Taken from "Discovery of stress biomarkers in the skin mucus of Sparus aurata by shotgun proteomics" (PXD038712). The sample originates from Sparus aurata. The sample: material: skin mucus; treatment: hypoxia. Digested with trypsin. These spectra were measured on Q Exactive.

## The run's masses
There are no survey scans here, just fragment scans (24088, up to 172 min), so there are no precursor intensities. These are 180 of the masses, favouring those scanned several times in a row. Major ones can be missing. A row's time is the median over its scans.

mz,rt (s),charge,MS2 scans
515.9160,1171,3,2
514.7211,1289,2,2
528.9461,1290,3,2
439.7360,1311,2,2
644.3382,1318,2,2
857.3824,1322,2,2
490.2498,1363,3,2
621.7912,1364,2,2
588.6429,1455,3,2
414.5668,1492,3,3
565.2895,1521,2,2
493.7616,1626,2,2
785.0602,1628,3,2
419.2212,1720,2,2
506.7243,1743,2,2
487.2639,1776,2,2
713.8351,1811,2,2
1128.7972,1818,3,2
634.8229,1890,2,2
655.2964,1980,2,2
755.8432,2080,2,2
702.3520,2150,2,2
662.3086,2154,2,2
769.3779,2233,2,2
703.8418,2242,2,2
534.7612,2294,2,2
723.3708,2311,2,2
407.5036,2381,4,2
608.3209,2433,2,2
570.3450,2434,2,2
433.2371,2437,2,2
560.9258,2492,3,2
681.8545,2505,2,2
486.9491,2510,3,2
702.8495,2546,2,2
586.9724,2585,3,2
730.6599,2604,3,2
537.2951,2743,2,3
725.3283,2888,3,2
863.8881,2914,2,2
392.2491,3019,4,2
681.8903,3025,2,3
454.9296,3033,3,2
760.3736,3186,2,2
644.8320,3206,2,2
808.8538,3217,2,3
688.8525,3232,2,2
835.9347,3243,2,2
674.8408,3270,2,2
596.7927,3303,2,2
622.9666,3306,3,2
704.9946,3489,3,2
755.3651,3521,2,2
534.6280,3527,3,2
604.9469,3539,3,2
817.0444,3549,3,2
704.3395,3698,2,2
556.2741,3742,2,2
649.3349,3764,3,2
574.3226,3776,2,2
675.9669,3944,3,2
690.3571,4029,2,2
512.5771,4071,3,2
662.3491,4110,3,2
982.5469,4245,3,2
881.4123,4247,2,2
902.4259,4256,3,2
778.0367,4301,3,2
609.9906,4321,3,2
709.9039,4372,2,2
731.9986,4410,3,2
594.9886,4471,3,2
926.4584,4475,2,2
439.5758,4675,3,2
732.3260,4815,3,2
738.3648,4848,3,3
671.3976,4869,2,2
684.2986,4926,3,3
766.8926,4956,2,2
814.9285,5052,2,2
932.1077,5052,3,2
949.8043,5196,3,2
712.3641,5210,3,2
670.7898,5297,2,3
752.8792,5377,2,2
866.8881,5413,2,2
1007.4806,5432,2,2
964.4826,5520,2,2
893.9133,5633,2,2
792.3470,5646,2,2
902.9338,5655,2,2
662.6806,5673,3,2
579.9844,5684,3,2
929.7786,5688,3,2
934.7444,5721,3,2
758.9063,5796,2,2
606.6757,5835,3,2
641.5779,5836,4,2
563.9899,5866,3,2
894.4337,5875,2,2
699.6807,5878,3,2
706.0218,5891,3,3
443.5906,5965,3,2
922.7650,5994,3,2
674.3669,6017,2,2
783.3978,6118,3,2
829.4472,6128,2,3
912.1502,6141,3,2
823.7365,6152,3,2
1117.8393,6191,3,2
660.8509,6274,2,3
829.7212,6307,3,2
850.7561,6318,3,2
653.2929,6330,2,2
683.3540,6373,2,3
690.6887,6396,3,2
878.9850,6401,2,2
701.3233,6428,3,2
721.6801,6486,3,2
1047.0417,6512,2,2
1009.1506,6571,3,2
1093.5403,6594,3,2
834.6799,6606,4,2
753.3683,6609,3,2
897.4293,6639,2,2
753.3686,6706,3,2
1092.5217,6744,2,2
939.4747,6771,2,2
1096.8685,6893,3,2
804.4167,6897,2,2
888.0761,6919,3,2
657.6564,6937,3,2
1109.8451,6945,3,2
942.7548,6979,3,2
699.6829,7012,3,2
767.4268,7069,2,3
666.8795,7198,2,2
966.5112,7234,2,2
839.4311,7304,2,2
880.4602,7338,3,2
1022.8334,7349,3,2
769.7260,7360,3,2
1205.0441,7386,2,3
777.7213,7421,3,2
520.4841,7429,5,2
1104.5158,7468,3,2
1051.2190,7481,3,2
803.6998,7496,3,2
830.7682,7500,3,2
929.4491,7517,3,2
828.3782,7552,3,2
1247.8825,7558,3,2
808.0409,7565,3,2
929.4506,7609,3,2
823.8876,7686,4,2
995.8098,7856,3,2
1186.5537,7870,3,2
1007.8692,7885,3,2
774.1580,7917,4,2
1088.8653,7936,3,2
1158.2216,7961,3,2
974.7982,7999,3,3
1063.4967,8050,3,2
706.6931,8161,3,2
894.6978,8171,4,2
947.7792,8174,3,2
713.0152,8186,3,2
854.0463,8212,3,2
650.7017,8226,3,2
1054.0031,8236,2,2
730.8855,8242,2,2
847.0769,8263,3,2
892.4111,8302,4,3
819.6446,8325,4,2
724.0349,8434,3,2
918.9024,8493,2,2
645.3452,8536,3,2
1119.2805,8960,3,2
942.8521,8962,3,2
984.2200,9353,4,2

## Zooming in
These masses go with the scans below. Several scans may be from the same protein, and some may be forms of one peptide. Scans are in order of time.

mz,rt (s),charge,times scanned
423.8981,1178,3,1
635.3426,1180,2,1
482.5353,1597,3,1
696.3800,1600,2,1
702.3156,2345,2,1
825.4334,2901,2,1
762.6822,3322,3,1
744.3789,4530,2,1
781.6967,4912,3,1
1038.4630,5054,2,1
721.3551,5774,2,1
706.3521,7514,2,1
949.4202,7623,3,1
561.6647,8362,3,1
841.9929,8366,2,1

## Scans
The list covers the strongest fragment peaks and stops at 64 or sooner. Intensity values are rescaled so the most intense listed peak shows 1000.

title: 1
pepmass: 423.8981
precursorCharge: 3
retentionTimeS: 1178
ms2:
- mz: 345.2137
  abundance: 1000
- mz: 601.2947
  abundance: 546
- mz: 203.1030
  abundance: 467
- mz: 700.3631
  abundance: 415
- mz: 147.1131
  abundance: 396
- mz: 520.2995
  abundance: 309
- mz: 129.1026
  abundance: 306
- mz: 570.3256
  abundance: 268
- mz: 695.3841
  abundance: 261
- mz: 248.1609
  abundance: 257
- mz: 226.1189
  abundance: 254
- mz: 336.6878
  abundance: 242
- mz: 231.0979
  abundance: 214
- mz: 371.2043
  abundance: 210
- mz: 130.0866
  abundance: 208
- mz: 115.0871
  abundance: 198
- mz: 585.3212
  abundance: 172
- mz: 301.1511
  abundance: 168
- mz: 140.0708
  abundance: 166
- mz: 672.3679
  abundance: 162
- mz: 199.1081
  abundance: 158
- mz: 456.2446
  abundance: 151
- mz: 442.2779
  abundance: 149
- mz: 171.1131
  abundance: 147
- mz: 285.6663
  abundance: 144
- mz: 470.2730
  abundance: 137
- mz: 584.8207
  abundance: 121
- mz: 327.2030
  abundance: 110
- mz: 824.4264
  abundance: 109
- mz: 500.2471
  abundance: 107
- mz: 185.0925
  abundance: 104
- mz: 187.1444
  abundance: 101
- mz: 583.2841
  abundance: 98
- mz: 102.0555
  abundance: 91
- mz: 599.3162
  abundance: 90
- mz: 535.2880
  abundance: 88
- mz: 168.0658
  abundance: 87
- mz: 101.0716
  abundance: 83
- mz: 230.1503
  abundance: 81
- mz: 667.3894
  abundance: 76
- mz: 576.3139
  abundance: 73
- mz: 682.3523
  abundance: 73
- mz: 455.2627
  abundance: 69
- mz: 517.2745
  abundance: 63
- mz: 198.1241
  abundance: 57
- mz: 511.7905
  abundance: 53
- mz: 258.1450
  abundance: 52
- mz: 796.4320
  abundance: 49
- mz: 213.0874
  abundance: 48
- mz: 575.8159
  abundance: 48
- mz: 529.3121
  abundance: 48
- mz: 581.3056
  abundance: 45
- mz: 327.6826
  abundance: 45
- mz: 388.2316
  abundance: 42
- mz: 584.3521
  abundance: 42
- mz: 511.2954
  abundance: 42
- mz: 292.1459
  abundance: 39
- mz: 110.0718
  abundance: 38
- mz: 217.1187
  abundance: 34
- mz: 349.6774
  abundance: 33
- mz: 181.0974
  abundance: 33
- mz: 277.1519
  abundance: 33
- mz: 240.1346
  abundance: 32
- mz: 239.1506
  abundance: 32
Assignments: 101.0716 [immonium Q] | 102.0555 [immonium E] | 129.1026 [y1-H2O+] | 130.0866 [y1-NH3+] | 147.1131 [y1+] | 171.1131 [int. PT-CO] | 181.0974 [int. PT-H2O] | 198.1241 [int. PQ-CO] | 199.1081 [int. PT] | 203.1030 [a2+] | 213.0874 [b2-H2O+] | 226.1189 [int. PQ] | 230.1503 [y2-H2O+] | 231.0979 [b2+] | 248.1609 [y2+] | 277.1519 [y5-NH3++] | 285.6663 [y5++] | 292.1459 [b5-H2O++] | 301.1511 [b5++] | 327.2030 [y3-H2O+] | 345.2137 [y3+] | 371.2043 [int. VRD] | 455.2627 [y4-H2O+] | 456.2446 [y4-NH3+] | 470.2730 [int. VRDV] | 500.2471 [int. EVRD] | 511.2954 [y9-H2O++] | 511.7905 [y9-NH3++] | 520.2995 [y9++] | 570.3256 [y5+] | 575.8159 [y10-H2O++] | 583.2841 [b5-H2O+] | 584.8207 [y10++] | 585.3212 [y10++ M+1] | 601.2947 [b5+] | 672.3679 [a6+] | 682.3523 [b6-H2O+] | 700.3631 [b6+]
Candidates, best first:
* TEVRDVPQPTK | almost certain, 99%
Protein: POF1B helix-loop-helix domain-containing protein (pof1b, A0A671VMM5)

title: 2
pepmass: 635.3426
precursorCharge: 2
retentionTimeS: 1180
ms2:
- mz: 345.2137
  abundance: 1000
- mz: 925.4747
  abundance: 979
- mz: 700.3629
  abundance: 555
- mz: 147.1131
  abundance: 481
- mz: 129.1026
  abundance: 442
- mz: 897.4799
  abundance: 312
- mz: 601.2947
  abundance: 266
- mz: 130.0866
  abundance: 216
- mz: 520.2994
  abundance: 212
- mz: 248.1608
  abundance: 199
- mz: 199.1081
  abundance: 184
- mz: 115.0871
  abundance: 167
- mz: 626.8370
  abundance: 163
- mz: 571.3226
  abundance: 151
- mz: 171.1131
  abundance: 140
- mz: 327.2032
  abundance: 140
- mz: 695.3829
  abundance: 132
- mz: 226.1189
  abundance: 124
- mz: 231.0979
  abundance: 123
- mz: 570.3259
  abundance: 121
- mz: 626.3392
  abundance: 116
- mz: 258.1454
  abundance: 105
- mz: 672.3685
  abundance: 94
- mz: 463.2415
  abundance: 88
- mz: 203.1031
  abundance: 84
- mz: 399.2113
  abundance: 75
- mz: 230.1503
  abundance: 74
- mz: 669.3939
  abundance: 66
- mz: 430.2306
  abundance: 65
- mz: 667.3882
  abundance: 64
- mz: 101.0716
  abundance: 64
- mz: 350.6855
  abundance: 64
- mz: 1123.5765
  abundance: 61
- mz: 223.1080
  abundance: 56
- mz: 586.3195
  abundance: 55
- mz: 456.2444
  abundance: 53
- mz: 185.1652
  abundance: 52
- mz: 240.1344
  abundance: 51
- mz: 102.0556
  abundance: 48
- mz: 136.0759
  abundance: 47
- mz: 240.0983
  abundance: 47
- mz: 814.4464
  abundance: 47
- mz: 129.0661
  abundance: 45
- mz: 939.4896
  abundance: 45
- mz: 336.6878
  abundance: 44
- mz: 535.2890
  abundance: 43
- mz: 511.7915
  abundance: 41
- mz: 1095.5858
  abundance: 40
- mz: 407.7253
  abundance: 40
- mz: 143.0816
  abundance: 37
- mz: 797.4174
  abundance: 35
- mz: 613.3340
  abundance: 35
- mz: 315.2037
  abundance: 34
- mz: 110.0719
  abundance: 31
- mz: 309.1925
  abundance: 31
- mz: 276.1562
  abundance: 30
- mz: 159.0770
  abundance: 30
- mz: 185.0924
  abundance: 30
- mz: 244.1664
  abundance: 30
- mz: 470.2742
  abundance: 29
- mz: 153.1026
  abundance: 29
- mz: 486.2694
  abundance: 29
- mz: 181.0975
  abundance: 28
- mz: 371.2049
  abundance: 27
Same neutral mass as scan 1, in a different charge state and at about the same time. Shared peaks include that scan's b2+, b5+, b6+, y1+, y2+, y3+, y5+ and y9++.
Assignments: 101.0716 [immonium Q] | 102.0556 [immonium E] | 129.1026 [y1-H2O+] | 130.0866 [y1-NH3+] | 147.1131 [y1+] | 171.1131 [int. PT-CO] | 181.0975 [int. PT-H2O] | 199.1081 [int. PT] | 203.1031 [a2+] | 226.1189 [int. PQ] | 230.1503 [y2-H2O+] | 231.0979 [b2+] | 248.1608 [y2+] | 327.2032 [y3-H2O+] | 345.2137 [y3+] | 350.6855 [b6++] | 371.2049 [int. VRD] | 399.2113 [b7++] | 456.2444 [y4-NH3+] | 463.2415 [b8++] | 470.2742 [int. VRDV] | 486.2694 [b4+] | 511.7915 [y9-NH3++] | 520.2994 [y9++] | 570.3259 [y5+] | 601.2947 [b5+] | 626.3392 [precursor-H2O++] | 626.8370 [precursor-NH3++] | 669.3939 [y6+] | 672.3685 [a6+] | 700.3629 [b6+] | 797.4174 [b7+] | 897.4799 [a8+] | 925.4747 [b8+] | 1095.5858 [a10+] | 1123.5765 [b10+]
Candidates, best first:
* TEVRDVPQPTK | almost certain, 99%
Protein: POF1B helix-loop-helix domain-containing protein (pof1b, A0A671VMM5)

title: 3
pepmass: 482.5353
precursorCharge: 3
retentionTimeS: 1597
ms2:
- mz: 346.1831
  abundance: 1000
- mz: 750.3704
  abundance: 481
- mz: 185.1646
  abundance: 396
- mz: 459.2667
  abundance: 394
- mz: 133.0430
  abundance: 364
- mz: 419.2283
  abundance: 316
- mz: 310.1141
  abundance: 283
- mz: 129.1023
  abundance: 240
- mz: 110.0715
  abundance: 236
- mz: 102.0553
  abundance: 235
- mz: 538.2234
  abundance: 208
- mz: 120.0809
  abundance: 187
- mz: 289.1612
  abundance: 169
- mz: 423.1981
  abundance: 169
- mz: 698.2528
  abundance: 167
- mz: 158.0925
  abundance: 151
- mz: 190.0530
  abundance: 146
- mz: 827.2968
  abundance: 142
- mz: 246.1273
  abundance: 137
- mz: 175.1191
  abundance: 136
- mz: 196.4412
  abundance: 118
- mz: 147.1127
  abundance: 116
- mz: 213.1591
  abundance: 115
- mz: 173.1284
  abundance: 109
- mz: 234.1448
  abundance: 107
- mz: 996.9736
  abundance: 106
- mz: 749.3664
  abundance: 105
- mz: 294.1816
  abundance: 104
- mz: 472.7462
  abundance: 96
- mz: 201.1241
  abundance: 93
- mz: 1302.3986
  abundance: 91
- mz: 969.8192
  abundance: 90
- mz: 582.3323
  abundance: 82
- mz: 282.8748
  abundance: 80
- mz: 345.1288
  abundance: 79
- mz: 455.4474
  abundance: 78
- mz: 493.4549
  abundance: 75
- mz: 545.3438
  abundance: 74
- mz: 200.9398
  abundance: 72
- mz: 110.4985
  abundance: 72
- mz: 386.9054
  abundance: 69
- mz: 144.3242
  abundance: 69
Assignments: 102.0553 [immonium E] | 110.0715 [immonium H] | 133.0430 [immonium C(cam)] | 158.0925 [y1-NH3+] | 175.1191 [y1+] | 289.1612 [y3+] | 310.1141 [b3+] | 346.1831 [y4+] | 423.1981 [b4+] | 459.2667 [y5+] | 538.2234 [b5+] | 698.2528 [b6+] | 827.2968 [b7+]
Candidates, best first:
* DGHLDC(cam)EC(cam)IGGGR | almost certain, 99%
Protein: 14 kDa phosphohistidine phosphatase (PHPT1, A0A671YVG0)

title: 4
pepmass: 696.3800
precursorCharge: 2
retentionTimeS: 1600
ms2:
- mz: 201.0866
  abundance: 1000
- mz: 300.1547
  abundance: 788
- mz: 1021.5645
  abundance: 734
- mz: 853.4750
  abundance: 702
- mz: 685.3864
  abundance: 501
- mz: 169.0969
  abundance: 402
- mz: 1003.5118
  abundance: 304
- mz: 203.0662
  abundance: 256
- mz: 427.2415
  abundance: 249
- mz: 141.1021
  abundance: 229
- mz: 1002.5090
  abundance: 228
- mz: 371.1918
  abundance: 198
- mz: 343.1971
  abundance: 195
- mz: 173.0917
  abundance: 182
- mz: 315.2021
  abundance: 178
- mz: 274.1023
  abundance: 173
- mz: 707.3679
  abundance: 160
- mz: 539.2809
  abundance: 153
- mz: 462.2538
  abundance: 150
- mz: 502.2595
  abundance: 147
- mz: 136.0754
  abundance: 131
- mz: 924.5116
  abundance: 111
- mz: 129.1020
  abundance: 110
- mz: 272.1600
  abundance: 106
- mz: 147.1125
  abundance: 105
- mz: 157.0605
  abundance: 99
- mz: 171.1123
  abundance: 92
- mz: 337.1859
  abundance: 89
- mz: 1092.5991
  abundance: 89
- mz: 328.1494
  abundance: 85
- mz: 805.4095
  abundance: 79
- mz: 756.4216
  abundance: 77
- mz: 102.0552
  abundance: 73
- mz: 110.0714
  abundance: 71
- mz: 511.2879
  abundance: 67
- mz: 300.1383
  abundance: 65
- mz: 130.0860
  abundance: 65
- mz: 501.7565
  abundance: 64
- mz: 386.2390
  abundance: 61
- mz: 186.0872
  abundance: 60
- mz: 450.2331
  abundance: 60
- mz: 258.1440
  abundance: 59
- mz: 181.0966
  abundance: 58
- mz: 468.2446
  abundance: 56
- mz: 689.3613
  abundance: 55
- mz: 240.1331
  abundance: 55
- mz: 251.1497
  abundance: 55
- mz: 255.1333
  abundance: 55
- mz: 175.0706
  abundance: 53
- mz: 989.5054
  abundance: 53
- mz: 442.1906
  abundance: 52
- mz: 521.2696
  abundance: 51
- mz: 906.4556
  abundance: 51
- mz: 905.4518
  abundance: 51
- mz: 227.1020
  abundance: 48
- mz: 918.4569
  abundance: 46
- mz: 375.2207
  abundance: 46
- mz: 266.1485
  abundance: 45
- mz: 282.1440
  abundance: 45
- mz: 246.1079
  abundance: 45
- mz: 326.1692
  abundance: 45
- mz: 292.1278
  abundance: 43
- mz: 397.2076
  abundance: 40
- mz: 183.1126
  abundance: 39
Assignments: 102.0552 [immonium E] | 129.1020 [y1-H2O+] | 130.0860 [y1-NH3+] | 141.1021 [int. AP-CO] | 147.1125 [y1+] | 169.0969 [int. AP] | 171.1123 [int. VA] | 173.0917 [a2+] | 201.0866 [b2+] | 240.1331 [int. APA] | 266.1485 [int. PAP] | 272.1600 [a3+] | 282.1440 [b3-H2O+] | 300.1547 [b3+] | 315.2021 [y3+] | 337.1859 [int. APAP] | 343.1971 [y7++] | 371.1918 [b4+] | 386.2390 [y4+] | 397.2076 [int. EVAP] | 427.2415 [y9++] | 450.2331 [b5-H2O+] | 468.2446 [b5+] | 511.2879 [y11++] | 521.2696 [b6-H2O+] | 539.2809 [b6+] | 685.3864 [y7+] | 689.3613 [b8-H2O+] | 707.3679 [b8+] | 756.4216 [y8+] | 853.4750 [y9+] | 924.5116 [y10+] | 1021.5645 [y11+] | 1092.5991 [y12+]
Candidates, best first:
* AEVAPAPAPTTAPAK | almost certain, 99%
Protein: Histone H1 (A0A671VCQ7)
Another precursor seems to contribute: SDANPTNEVSVEK, charge 2, m/z 695.33; its peaks: 203.0662 [b2+] | 274.1023 [b3+] | 375.2207 [y3+] | 462.2538 [y4+] | 905.4518 [y8+] | 1002.5090 [y9+]

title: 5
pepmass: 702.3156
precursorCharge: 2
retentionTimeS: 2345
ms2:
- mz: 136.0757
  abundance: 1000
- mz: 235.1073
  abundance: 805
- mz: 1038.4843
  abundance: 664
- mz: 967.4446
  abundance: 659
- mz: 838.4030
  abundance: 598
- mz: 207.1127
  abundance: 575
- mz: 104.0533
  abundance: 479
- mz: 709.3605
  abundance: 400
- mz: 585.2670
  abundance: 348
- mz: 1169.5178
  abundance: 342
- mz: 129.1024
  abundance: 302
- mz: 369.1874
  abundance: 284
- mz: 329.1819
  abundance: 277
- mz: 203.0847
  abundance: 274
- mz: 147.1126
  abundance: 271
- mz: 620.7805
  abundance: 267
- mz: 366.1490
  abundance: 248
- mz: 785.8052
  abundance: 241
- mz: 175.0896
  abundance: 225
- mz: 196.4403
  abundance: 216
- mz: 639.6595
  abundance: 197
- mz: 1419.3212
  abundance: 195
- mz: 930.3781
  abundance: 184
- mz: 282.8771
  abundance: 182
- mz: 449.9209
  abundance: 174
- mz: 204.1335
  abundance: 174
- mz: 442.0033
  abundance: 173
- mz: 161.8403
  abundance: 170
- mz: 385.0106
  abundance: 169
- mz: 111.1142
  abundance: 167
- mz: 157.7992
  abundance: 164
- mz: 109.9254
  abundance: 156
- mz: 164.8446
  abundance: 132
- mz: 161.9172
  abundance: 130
Assignments: 104.0533 [immonium M] | 129.1024 [y1-H2O+] | 136.0757 [immonium Y] | 147.1126 [y1+] | 175.0896 [int. AM-CO] | 203.0847 [int. AM] | 204.1335 [y2+] | 207.1127 [a2+] | 235.1073 [b2+] | 366.1490 [b3+] | 585.2670 [y10++] | 620.7805 [y11++] | 709.3605 [y6+] | 838.4030 [y7+] | 967.4446 [y8+] | 1038.4843 [y9+] | 1169.5178 [y10+]
Candidates, best first:
* YAMAEEFSRDGK | almost certain, 99%
Protein: Protein disulfide-isomerase (PDIA3, A0A671XUZ4)

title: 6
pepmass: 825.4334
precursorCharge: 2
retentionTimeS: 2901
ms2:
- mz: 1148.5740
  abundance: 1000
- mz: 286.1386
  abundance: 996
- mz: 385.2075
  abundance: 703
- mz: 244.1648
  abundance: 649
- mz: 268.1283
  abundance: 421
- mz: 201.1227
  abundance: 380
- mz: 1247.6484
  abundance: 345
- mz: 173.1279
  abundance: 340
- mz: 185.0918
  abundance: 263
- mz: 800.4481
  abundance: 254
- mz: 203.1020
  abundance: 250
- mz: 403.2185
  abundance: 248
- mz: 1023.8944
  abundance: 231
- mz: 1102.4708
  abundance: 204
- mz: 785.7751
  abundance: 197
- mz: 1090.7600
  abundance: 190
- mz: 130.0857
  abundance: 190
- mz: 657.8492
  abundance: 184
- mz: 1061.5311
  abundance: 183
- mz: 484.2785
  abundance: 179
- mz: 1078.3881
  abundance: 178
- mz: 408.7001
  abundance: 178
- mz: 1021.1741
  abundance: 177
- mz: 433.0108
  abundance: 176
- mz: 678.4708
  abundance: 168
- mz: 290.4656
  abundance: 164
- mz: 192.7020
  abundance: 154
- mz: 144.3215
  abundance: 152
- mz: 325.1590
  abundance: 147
Assignments: 130.0857 [y1-NH3+] | 173.1279 [int. TV-CO] | 185.0918 [b2-H2O+] | 201.1227 [int. TV] | 203.1020 [b2+] | 244.1648 [y2+] | 286.1386 [b3-H2O+] | 385.2075 [b4-H2O+] | 403.2185 [b4+] | 484.2785 [b5-H2O+] | 800.4481 [y7+] | 1148.5740 [y11+] | 1247.6484 [y12+]
Candidates, best first:
* TTTVVSSSSSLQEVPK | highly likely, 90%
Protein: Ubiquitin C-terminal hydrolase L3 (LMO7, A0A671UVV9)

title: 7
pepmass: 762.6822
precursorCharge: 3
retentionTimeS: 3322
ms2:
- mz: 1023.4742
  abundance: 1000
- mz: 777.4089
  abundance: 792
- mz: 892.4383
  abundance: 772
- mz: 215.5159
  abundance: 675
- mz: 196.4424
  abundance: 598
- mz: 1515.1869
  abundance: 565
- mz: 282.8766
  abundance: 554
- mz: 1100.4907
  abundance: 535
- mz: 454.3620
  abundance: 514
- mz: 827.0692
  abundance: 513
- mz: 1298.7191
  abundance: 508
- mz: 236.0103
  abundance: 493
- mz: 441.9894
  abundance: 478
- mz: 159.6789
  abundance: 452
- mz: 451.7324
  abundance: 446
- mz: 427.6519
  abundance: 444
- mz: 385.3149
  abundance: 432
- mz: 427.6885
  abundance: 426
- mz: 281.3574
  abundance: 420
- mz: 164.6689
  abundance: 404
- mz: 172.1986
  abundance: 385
Assignments: 777.4089 [y7+] | 892.4383 [y8+] | 1023.4742 [y9+] | 1100.4907 [b10+]
Candidates, best first:
* LARADQEDNSYMDSSEIVSR | about even, 60%
Protein: Complement C3-like (LOC115582857, A0A671YR33), if the peptide is right

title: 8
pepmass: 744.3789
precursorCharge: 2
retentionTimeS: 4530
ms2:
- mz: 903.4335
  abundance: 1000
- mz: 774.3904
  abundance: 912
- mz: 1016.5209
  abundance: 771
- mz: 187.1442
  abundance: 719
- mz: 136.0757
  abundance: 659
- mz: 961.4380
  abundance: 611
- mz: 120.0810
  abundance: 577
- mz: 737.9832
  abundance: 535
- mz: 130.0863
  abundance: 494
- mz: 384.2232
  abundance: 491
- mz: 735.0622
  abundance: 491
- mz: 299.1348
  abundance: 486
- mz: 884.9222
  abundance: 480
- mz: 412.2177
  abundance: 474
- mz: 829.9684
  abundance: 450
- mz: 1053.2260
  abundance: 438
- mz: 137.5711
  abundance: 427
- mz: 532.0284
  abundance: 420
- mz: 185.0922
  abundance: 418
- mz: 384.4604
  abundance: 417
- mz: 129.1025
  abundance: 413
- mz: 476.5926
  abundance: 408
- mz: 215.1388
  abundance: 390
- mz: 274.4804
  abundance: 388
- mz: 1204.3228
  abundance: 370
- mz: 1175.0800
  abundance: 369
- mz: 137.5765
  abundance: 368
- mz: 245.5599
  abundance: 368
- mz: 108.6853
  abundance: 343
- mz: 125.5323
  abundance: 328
Assignments: 187.1442 [a2+] | 215.1388 [b2+] | 774.3904 [y6+] | 903.4335 [y7+] | 1016.5209 [y8+]
Candidates, best first:
* TLEQLEQTC(cam)LPR | highly likely, 90%
Protein: Exocyst complex component (EXOC6B, A0A671VBK1)

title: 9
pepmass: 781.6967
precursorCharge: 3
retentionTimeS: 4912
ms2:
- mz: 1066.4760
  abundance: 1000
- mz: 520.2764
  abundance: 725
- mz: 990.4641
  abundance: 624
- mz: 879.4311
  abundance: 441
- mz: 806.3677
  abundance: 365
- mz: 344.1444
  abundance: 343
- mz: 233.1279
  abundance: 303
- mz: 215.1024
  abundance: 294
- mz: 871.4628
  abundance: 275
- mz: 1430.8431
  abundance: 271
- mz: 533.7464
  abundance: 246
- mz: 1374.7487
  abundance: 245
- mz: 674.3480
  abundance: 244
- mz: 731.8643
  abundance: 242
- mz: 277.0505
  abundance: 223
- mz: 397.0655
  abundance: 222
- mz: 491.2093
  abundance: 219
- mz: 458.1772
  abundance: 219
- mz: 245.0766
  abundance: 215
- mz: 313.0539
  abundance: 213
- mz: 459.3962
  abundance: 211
Assignments: 533.7464 [y9++] | 806.3677 [y7+] | 990.4641 [b9+] | 1066.4760 [y9+]
Candidates, best first:
* RLTC(cam)TATGEWTPYDLSC(cam)SPK | about even, 60%
Protein: Beta-2-glycoprotein 1 (APOH, A0A671UAX0), if the peptide is right

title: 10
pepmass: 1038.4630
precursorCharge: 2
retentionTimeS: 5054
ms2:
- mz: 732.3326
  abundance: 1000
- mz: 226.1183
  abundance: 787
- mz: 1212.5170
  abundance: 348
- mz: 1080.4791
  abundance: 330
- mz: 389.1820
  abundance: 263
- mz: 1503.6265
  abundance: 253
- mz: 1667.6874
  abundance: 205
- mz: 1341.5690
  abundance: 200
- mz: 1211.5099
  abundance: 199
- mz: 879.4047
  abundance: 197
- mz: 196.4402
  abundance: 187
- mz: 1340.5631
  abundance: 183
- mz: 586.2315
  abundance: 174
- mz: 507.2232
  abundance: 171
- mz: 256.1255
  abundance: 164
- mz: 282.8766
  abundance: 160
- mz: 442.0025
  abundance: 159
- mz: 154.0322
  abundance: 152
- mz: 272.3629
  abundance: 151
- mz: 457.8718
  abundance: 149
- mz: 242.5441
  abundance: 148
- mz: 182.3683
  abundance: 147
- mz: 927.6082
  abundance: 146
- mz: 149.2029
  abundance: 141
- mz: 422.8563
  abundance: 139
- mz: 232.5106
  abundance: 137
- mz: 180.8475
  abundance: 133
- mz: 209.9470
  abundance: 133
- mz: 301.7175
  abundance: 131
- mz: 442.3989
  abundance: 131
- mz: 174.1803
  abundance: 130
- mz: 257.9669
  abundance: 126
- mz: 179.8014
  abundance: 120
Assignments: 389.1820 [int. PQY] | 507.2232 [y4+] | 586.2315 [int. PQC(cam)EA] | 732.3326 [y6+] | 879.4047 [y7+] | 1080.4791 [y9+] | 1211.5099 [y10+] | 1340.5631 [y11+] | 1341.5690 [y11+ M+1] | 1503.6265 [y12+]
Candidates, best first:
* IAPQYYEMSNFPQC(cam)EAK | highly likely, 90%
Protein: ATP-dependent RNA helicase DHX15 (DHX15, A0A671WD52)

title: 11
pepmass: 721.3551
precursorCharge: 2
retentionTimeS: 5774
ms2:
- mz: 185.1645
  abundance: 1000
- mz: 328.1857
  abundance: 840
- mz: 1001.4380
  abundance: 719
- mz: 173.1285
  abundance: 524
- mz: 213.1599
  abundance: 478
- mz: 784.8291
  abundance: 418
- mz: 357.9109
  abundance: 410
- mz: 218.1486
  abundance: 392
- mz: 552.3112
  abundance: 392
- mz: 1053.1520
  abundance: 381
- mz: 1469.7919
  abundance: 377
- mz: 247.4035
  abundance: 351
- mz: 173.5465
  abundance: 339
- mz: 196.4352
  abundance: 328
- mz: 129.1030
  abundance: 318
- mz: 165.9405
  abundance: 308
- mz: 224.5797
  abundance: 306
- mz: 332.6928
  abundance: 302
Assignments: 129.1030 [y1-H2O+] | 185.1645 [a2+] | 213.1599 [b2+] | 218.1486 [y2+] | 328.1857 [b3+] | 1001.4380 [y8+]
Candidates, best first:
* LVDIPDMNYYAK | highly likely, 90%
Protein: Long-chain-fatty-acid--CoA ligase (acsl2, A0A671VFU4)

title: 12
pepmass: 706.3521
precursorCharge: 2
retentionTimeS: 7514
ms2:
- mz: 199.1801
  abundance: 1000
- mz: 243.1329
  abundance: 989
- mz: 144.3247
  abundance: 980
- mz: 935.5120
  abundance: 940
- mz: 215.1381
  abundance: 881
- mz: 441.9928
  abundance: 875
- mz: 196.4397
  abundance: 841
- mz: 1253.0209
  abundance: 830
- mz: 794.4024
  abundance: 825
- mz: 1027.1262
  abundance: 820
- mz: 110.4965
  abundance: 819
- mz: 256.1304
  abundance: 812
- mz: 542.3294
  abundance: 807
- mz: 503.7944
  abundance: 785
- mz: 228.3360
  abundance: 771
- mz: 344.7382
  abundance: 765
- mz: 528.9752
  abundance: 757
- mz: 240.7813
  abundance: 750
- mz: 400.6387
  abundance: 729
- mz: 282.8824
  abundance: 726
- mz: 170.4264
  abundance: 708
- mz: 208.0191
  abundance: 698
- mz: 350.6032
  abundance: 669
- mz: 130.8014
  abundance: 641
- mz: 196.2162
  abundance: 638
Assignments: 215.1381 [a2+] | 243.1329 [b2+] | 794.4024 [y7+]
Candidates, best first:
* ELMMLFNSALDK | about even, 60%
Protein: Calpain 12 (capn12, A0A671VZW4), if the peptide is right

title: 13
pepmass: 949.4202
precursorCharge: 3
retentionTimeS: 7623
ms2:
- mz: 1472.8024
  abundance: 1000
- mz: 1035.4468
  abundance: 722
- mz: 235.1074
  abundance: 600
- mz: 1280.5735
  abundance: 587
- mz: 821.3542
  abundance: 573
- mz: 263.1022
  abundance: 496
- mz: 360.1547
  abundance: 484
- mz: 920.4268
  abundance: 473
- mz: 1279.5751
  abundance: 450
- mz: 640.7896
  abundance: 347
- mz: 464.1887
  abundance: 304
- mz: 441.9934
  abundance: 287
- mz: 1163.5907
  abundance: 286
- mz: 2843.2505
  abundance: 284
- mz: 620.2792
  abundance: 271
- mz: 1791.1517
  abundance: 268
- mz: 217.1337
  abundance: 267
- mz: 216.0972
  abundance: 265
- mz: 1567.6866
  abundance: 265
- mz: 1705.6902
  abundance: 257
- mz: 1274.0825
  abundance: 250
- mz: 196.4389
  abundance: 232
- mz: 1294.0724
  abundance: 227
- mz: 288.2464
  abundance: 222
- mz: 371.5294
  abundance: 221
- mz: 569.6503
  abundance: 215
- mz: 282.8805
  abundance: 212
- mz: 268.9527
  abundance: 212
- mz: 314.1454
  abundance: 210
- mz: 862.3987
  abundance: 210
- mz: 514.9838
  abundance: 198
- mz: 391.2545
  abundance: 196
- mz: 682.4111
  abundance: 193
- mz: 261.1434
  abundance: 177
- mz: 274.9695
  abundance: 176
Assignments: 235.1074 [a2+] | 263.1022 [b2+] | 360.1547 [int. FDP] | 464.1887 [y3+] | 620.2792 [y5+] | 821.3542 [y7+] | 920.4268 [y8+] | 1035.4468 [y9+] | 1279.5751 [y11+] | 1280.5735 [y11+ M+1] | 1567.6866 [b13+]
Candidates, best first:
* DFLTSKPEEEEFDPFDVNSGVEC(cam)R | highly likely, 90%
Protein: 18S rRNA aminocarboxypropyltransferase (TSR3, A0A671WJH7)

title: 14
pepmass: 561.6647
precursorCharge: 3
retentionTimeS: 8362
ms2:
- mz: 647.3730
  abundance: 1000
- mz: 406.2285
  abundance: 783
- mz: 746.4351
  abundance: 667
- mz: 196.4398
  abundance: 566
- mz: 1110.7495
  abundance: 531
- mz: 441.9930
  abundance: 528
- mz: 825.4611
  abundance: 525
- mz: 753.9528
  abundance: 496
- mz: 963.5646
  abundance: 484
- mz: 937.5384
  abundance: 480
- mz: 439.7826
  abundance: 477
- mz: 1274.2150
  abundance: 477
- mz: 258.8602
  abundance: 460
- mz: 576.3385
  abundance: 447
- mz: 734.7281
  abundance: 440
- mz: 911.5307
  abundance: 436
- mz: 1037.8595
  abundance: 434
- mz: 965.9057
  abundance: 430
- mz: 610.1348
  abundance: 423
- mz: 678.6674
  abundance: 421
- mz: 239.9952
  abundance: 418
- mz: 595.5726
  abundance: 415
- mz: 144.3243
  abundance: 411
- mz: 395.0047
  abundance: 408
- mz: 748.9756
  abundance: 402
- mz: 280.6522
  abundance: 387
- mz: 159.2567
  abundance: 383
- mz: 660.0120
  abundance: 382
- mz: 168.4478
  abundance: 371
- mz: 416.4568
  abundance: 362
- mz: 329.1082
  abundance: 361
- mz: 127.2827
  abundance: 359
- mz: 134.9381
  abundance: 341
Assignments: 406.2285 [y4+] | 576.3385 [y6+] | 647.3730 [y7+] | 746.4351 [y8+] | 753.9528 [y15-H2O++] | 937.5384 [b9+]
Candidates, best first:
* TGPGLRELIVAAVTASK | highly likely, 90%
Protein: Histone H1 (A0A671VCQ7)

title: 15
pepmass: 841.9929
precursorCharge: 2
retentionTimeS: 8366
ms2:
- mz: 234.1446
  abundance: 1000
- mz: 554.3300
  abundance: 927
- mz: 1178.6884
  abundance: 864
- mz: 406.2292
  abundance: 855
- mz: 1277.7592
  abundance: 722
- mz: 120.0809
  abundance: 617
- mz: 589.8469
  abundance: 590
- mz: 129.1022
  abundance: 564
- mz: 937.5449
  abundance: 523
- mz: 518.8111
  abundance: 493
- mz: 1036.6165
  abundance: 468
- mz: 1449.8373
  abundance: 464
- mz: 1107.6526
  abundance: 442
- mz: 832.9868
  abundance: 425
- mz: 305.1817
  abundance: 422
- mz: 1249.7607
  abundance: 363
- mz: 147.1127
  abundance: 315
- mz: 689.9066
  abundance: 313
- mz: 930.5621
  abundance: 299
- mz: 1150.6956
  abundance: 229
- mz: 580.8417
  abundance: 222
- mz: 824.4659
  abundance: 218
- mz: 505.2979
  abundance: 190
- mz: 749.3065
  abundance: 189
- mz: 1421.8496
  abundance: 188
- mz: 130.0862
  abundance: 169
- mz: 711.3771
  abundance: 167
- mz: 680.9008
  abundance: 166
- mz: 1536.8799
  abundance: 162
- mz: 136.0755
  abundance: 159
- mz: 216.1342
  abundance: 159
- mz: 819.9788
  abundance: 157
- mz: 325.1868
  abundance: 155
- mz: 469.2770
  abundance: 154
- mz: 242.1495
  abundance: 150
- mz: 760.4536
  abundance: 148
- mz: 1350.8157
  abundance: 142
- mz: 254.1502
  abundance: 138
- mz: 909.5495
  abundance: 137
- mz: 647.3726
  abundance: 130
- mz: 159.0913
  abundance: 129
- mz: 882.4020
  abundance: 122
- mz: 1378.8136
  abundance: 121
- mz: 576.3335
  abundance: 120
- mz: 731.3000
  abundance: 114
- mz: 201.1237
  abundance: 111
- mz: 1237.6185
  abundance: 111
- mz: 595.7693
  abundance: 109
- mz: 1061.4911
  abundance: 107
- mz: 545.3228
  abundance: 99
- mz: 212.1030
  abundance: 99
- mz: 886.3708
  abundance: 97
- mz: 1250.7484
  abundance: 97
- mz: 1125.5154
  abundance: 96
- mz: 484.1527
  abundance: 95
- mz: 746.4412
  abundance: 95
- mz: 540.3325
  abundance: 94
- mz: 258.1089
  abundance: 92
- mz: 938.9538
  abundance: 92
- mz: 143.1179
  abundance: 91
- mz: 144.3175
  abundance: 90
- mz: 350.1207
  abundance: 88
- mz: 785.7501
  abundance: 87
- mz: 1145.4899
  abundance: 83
The same neutral mass as scan 14, in a different charge state and at about the same time. The peaks in common include scan 14's b9+, y4+, y6+, y7+ and y8+.
Assignments: 129.1022 [y1-H2O+] | 130.0862 [y1-NH3+] | 147.1127 [y1+] | 201.1237 [int. VT] | 212.1030 [int. GPG] | 216.1342 [y2-H2O+] | 234.1446 [y2+] | 242.1495 [int. VAA] | 305.1817 [y3+] | 325.1868 [int. GPGL] | 406.2292 [y4+] | 469.2770 [b9++] | 505.2979 [y5+] | 518.8111 [b10++] | 545.3228 [b11-H2O++] | 554.3300 [b11++] | 576.3335 [y6+] | 580.8417 [b12-H2O++] | 589.8469 [b12++] | 647.3726 [y7+] | 680.9008 [b14-H2O++] | 689.9066 [b14++] | 711.3771 [b7+] | 746.4412 [y8+] | 824.4659 [b8+] | 832.9868 [precursor-H2O++] | 909.5495 [a9+] | 937.5449 [b9+] | 1036.6165 [b10+] | 1107.6526 [b11+] | 1150.6956 [a12+] | 1178.6884 [b12+] | 1249.7607 [a13+] | 1277.7592 [b13+] | 1350.8157 [a14+] | 1378.8136 [b14+] | 1421.8496 [a15+] | 1449.8373 [b15+] | 1536.8799 [b16+]
Candidates, best first:
* TGPGLRELIVAAVTASK | almost certain, 99%
Protein: Histone H1 (A0A671VCQ7)

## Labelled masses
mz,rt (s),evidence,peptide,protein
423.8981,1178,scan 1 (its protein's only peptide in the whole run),TEVRDVPQPTK,pof1b (rests on one peptide)
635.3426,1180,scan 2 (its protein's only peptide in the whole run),TEVRDVPQPTK,pof1b (rests on one peptide)
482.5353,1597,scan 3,DGHLDC(cam)EC(cam)IGGGR,PHPT1
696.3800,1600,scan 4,AEVAPAPAPTTAPAK,Histone H1 (A0A671VCQ7)
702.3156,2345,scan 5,YAMAEEFSRDGK,PDIA3
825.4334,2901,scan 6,TTTVVSSSSSLQEVPK,LMO7
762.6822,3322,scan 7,LARADQEDNSYMDSSEIVSR (uncertain),"Complement C3-like (A0A671YR33), if the peptide is right"
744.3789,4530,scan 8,TLEQLEQTC(cam)LPR,EXOC6B
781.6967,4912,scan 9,RLTC(cam)TATGEWTPYDLSC(cam)SPK (uncertain),"APOH, if the peptide is right"
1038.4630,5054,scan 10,IAPQYYEMSNFPQC(cam)EAK,DHX15
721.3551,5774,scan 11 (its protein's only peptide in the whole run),LVDIPDMNYYAK,acsl2 (rests on one peptide)
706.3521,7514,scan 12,ELMMLFNSALDK (uncertain),"capn12, if the peptide is right"
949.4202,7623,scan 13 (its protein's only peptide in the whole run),DFLTSKPEEEEFDPFDVNSGVEC(cam)R,TSR3 (rests on one peptide)
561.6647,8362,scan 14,TGPGLRELIVAAVTASK,Histone H1 (A0A671VCQ7)
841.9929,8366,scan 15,TGPGLRELIVAAVTASK,Histone H1 (A0A671VCQ7)

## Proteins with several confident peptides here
- Scans 4, 14 and 15: 2 peptides of Histone H1 (A0A671VCQ7). These scans cover residues 2-16 and 28-44 of its 191 residues.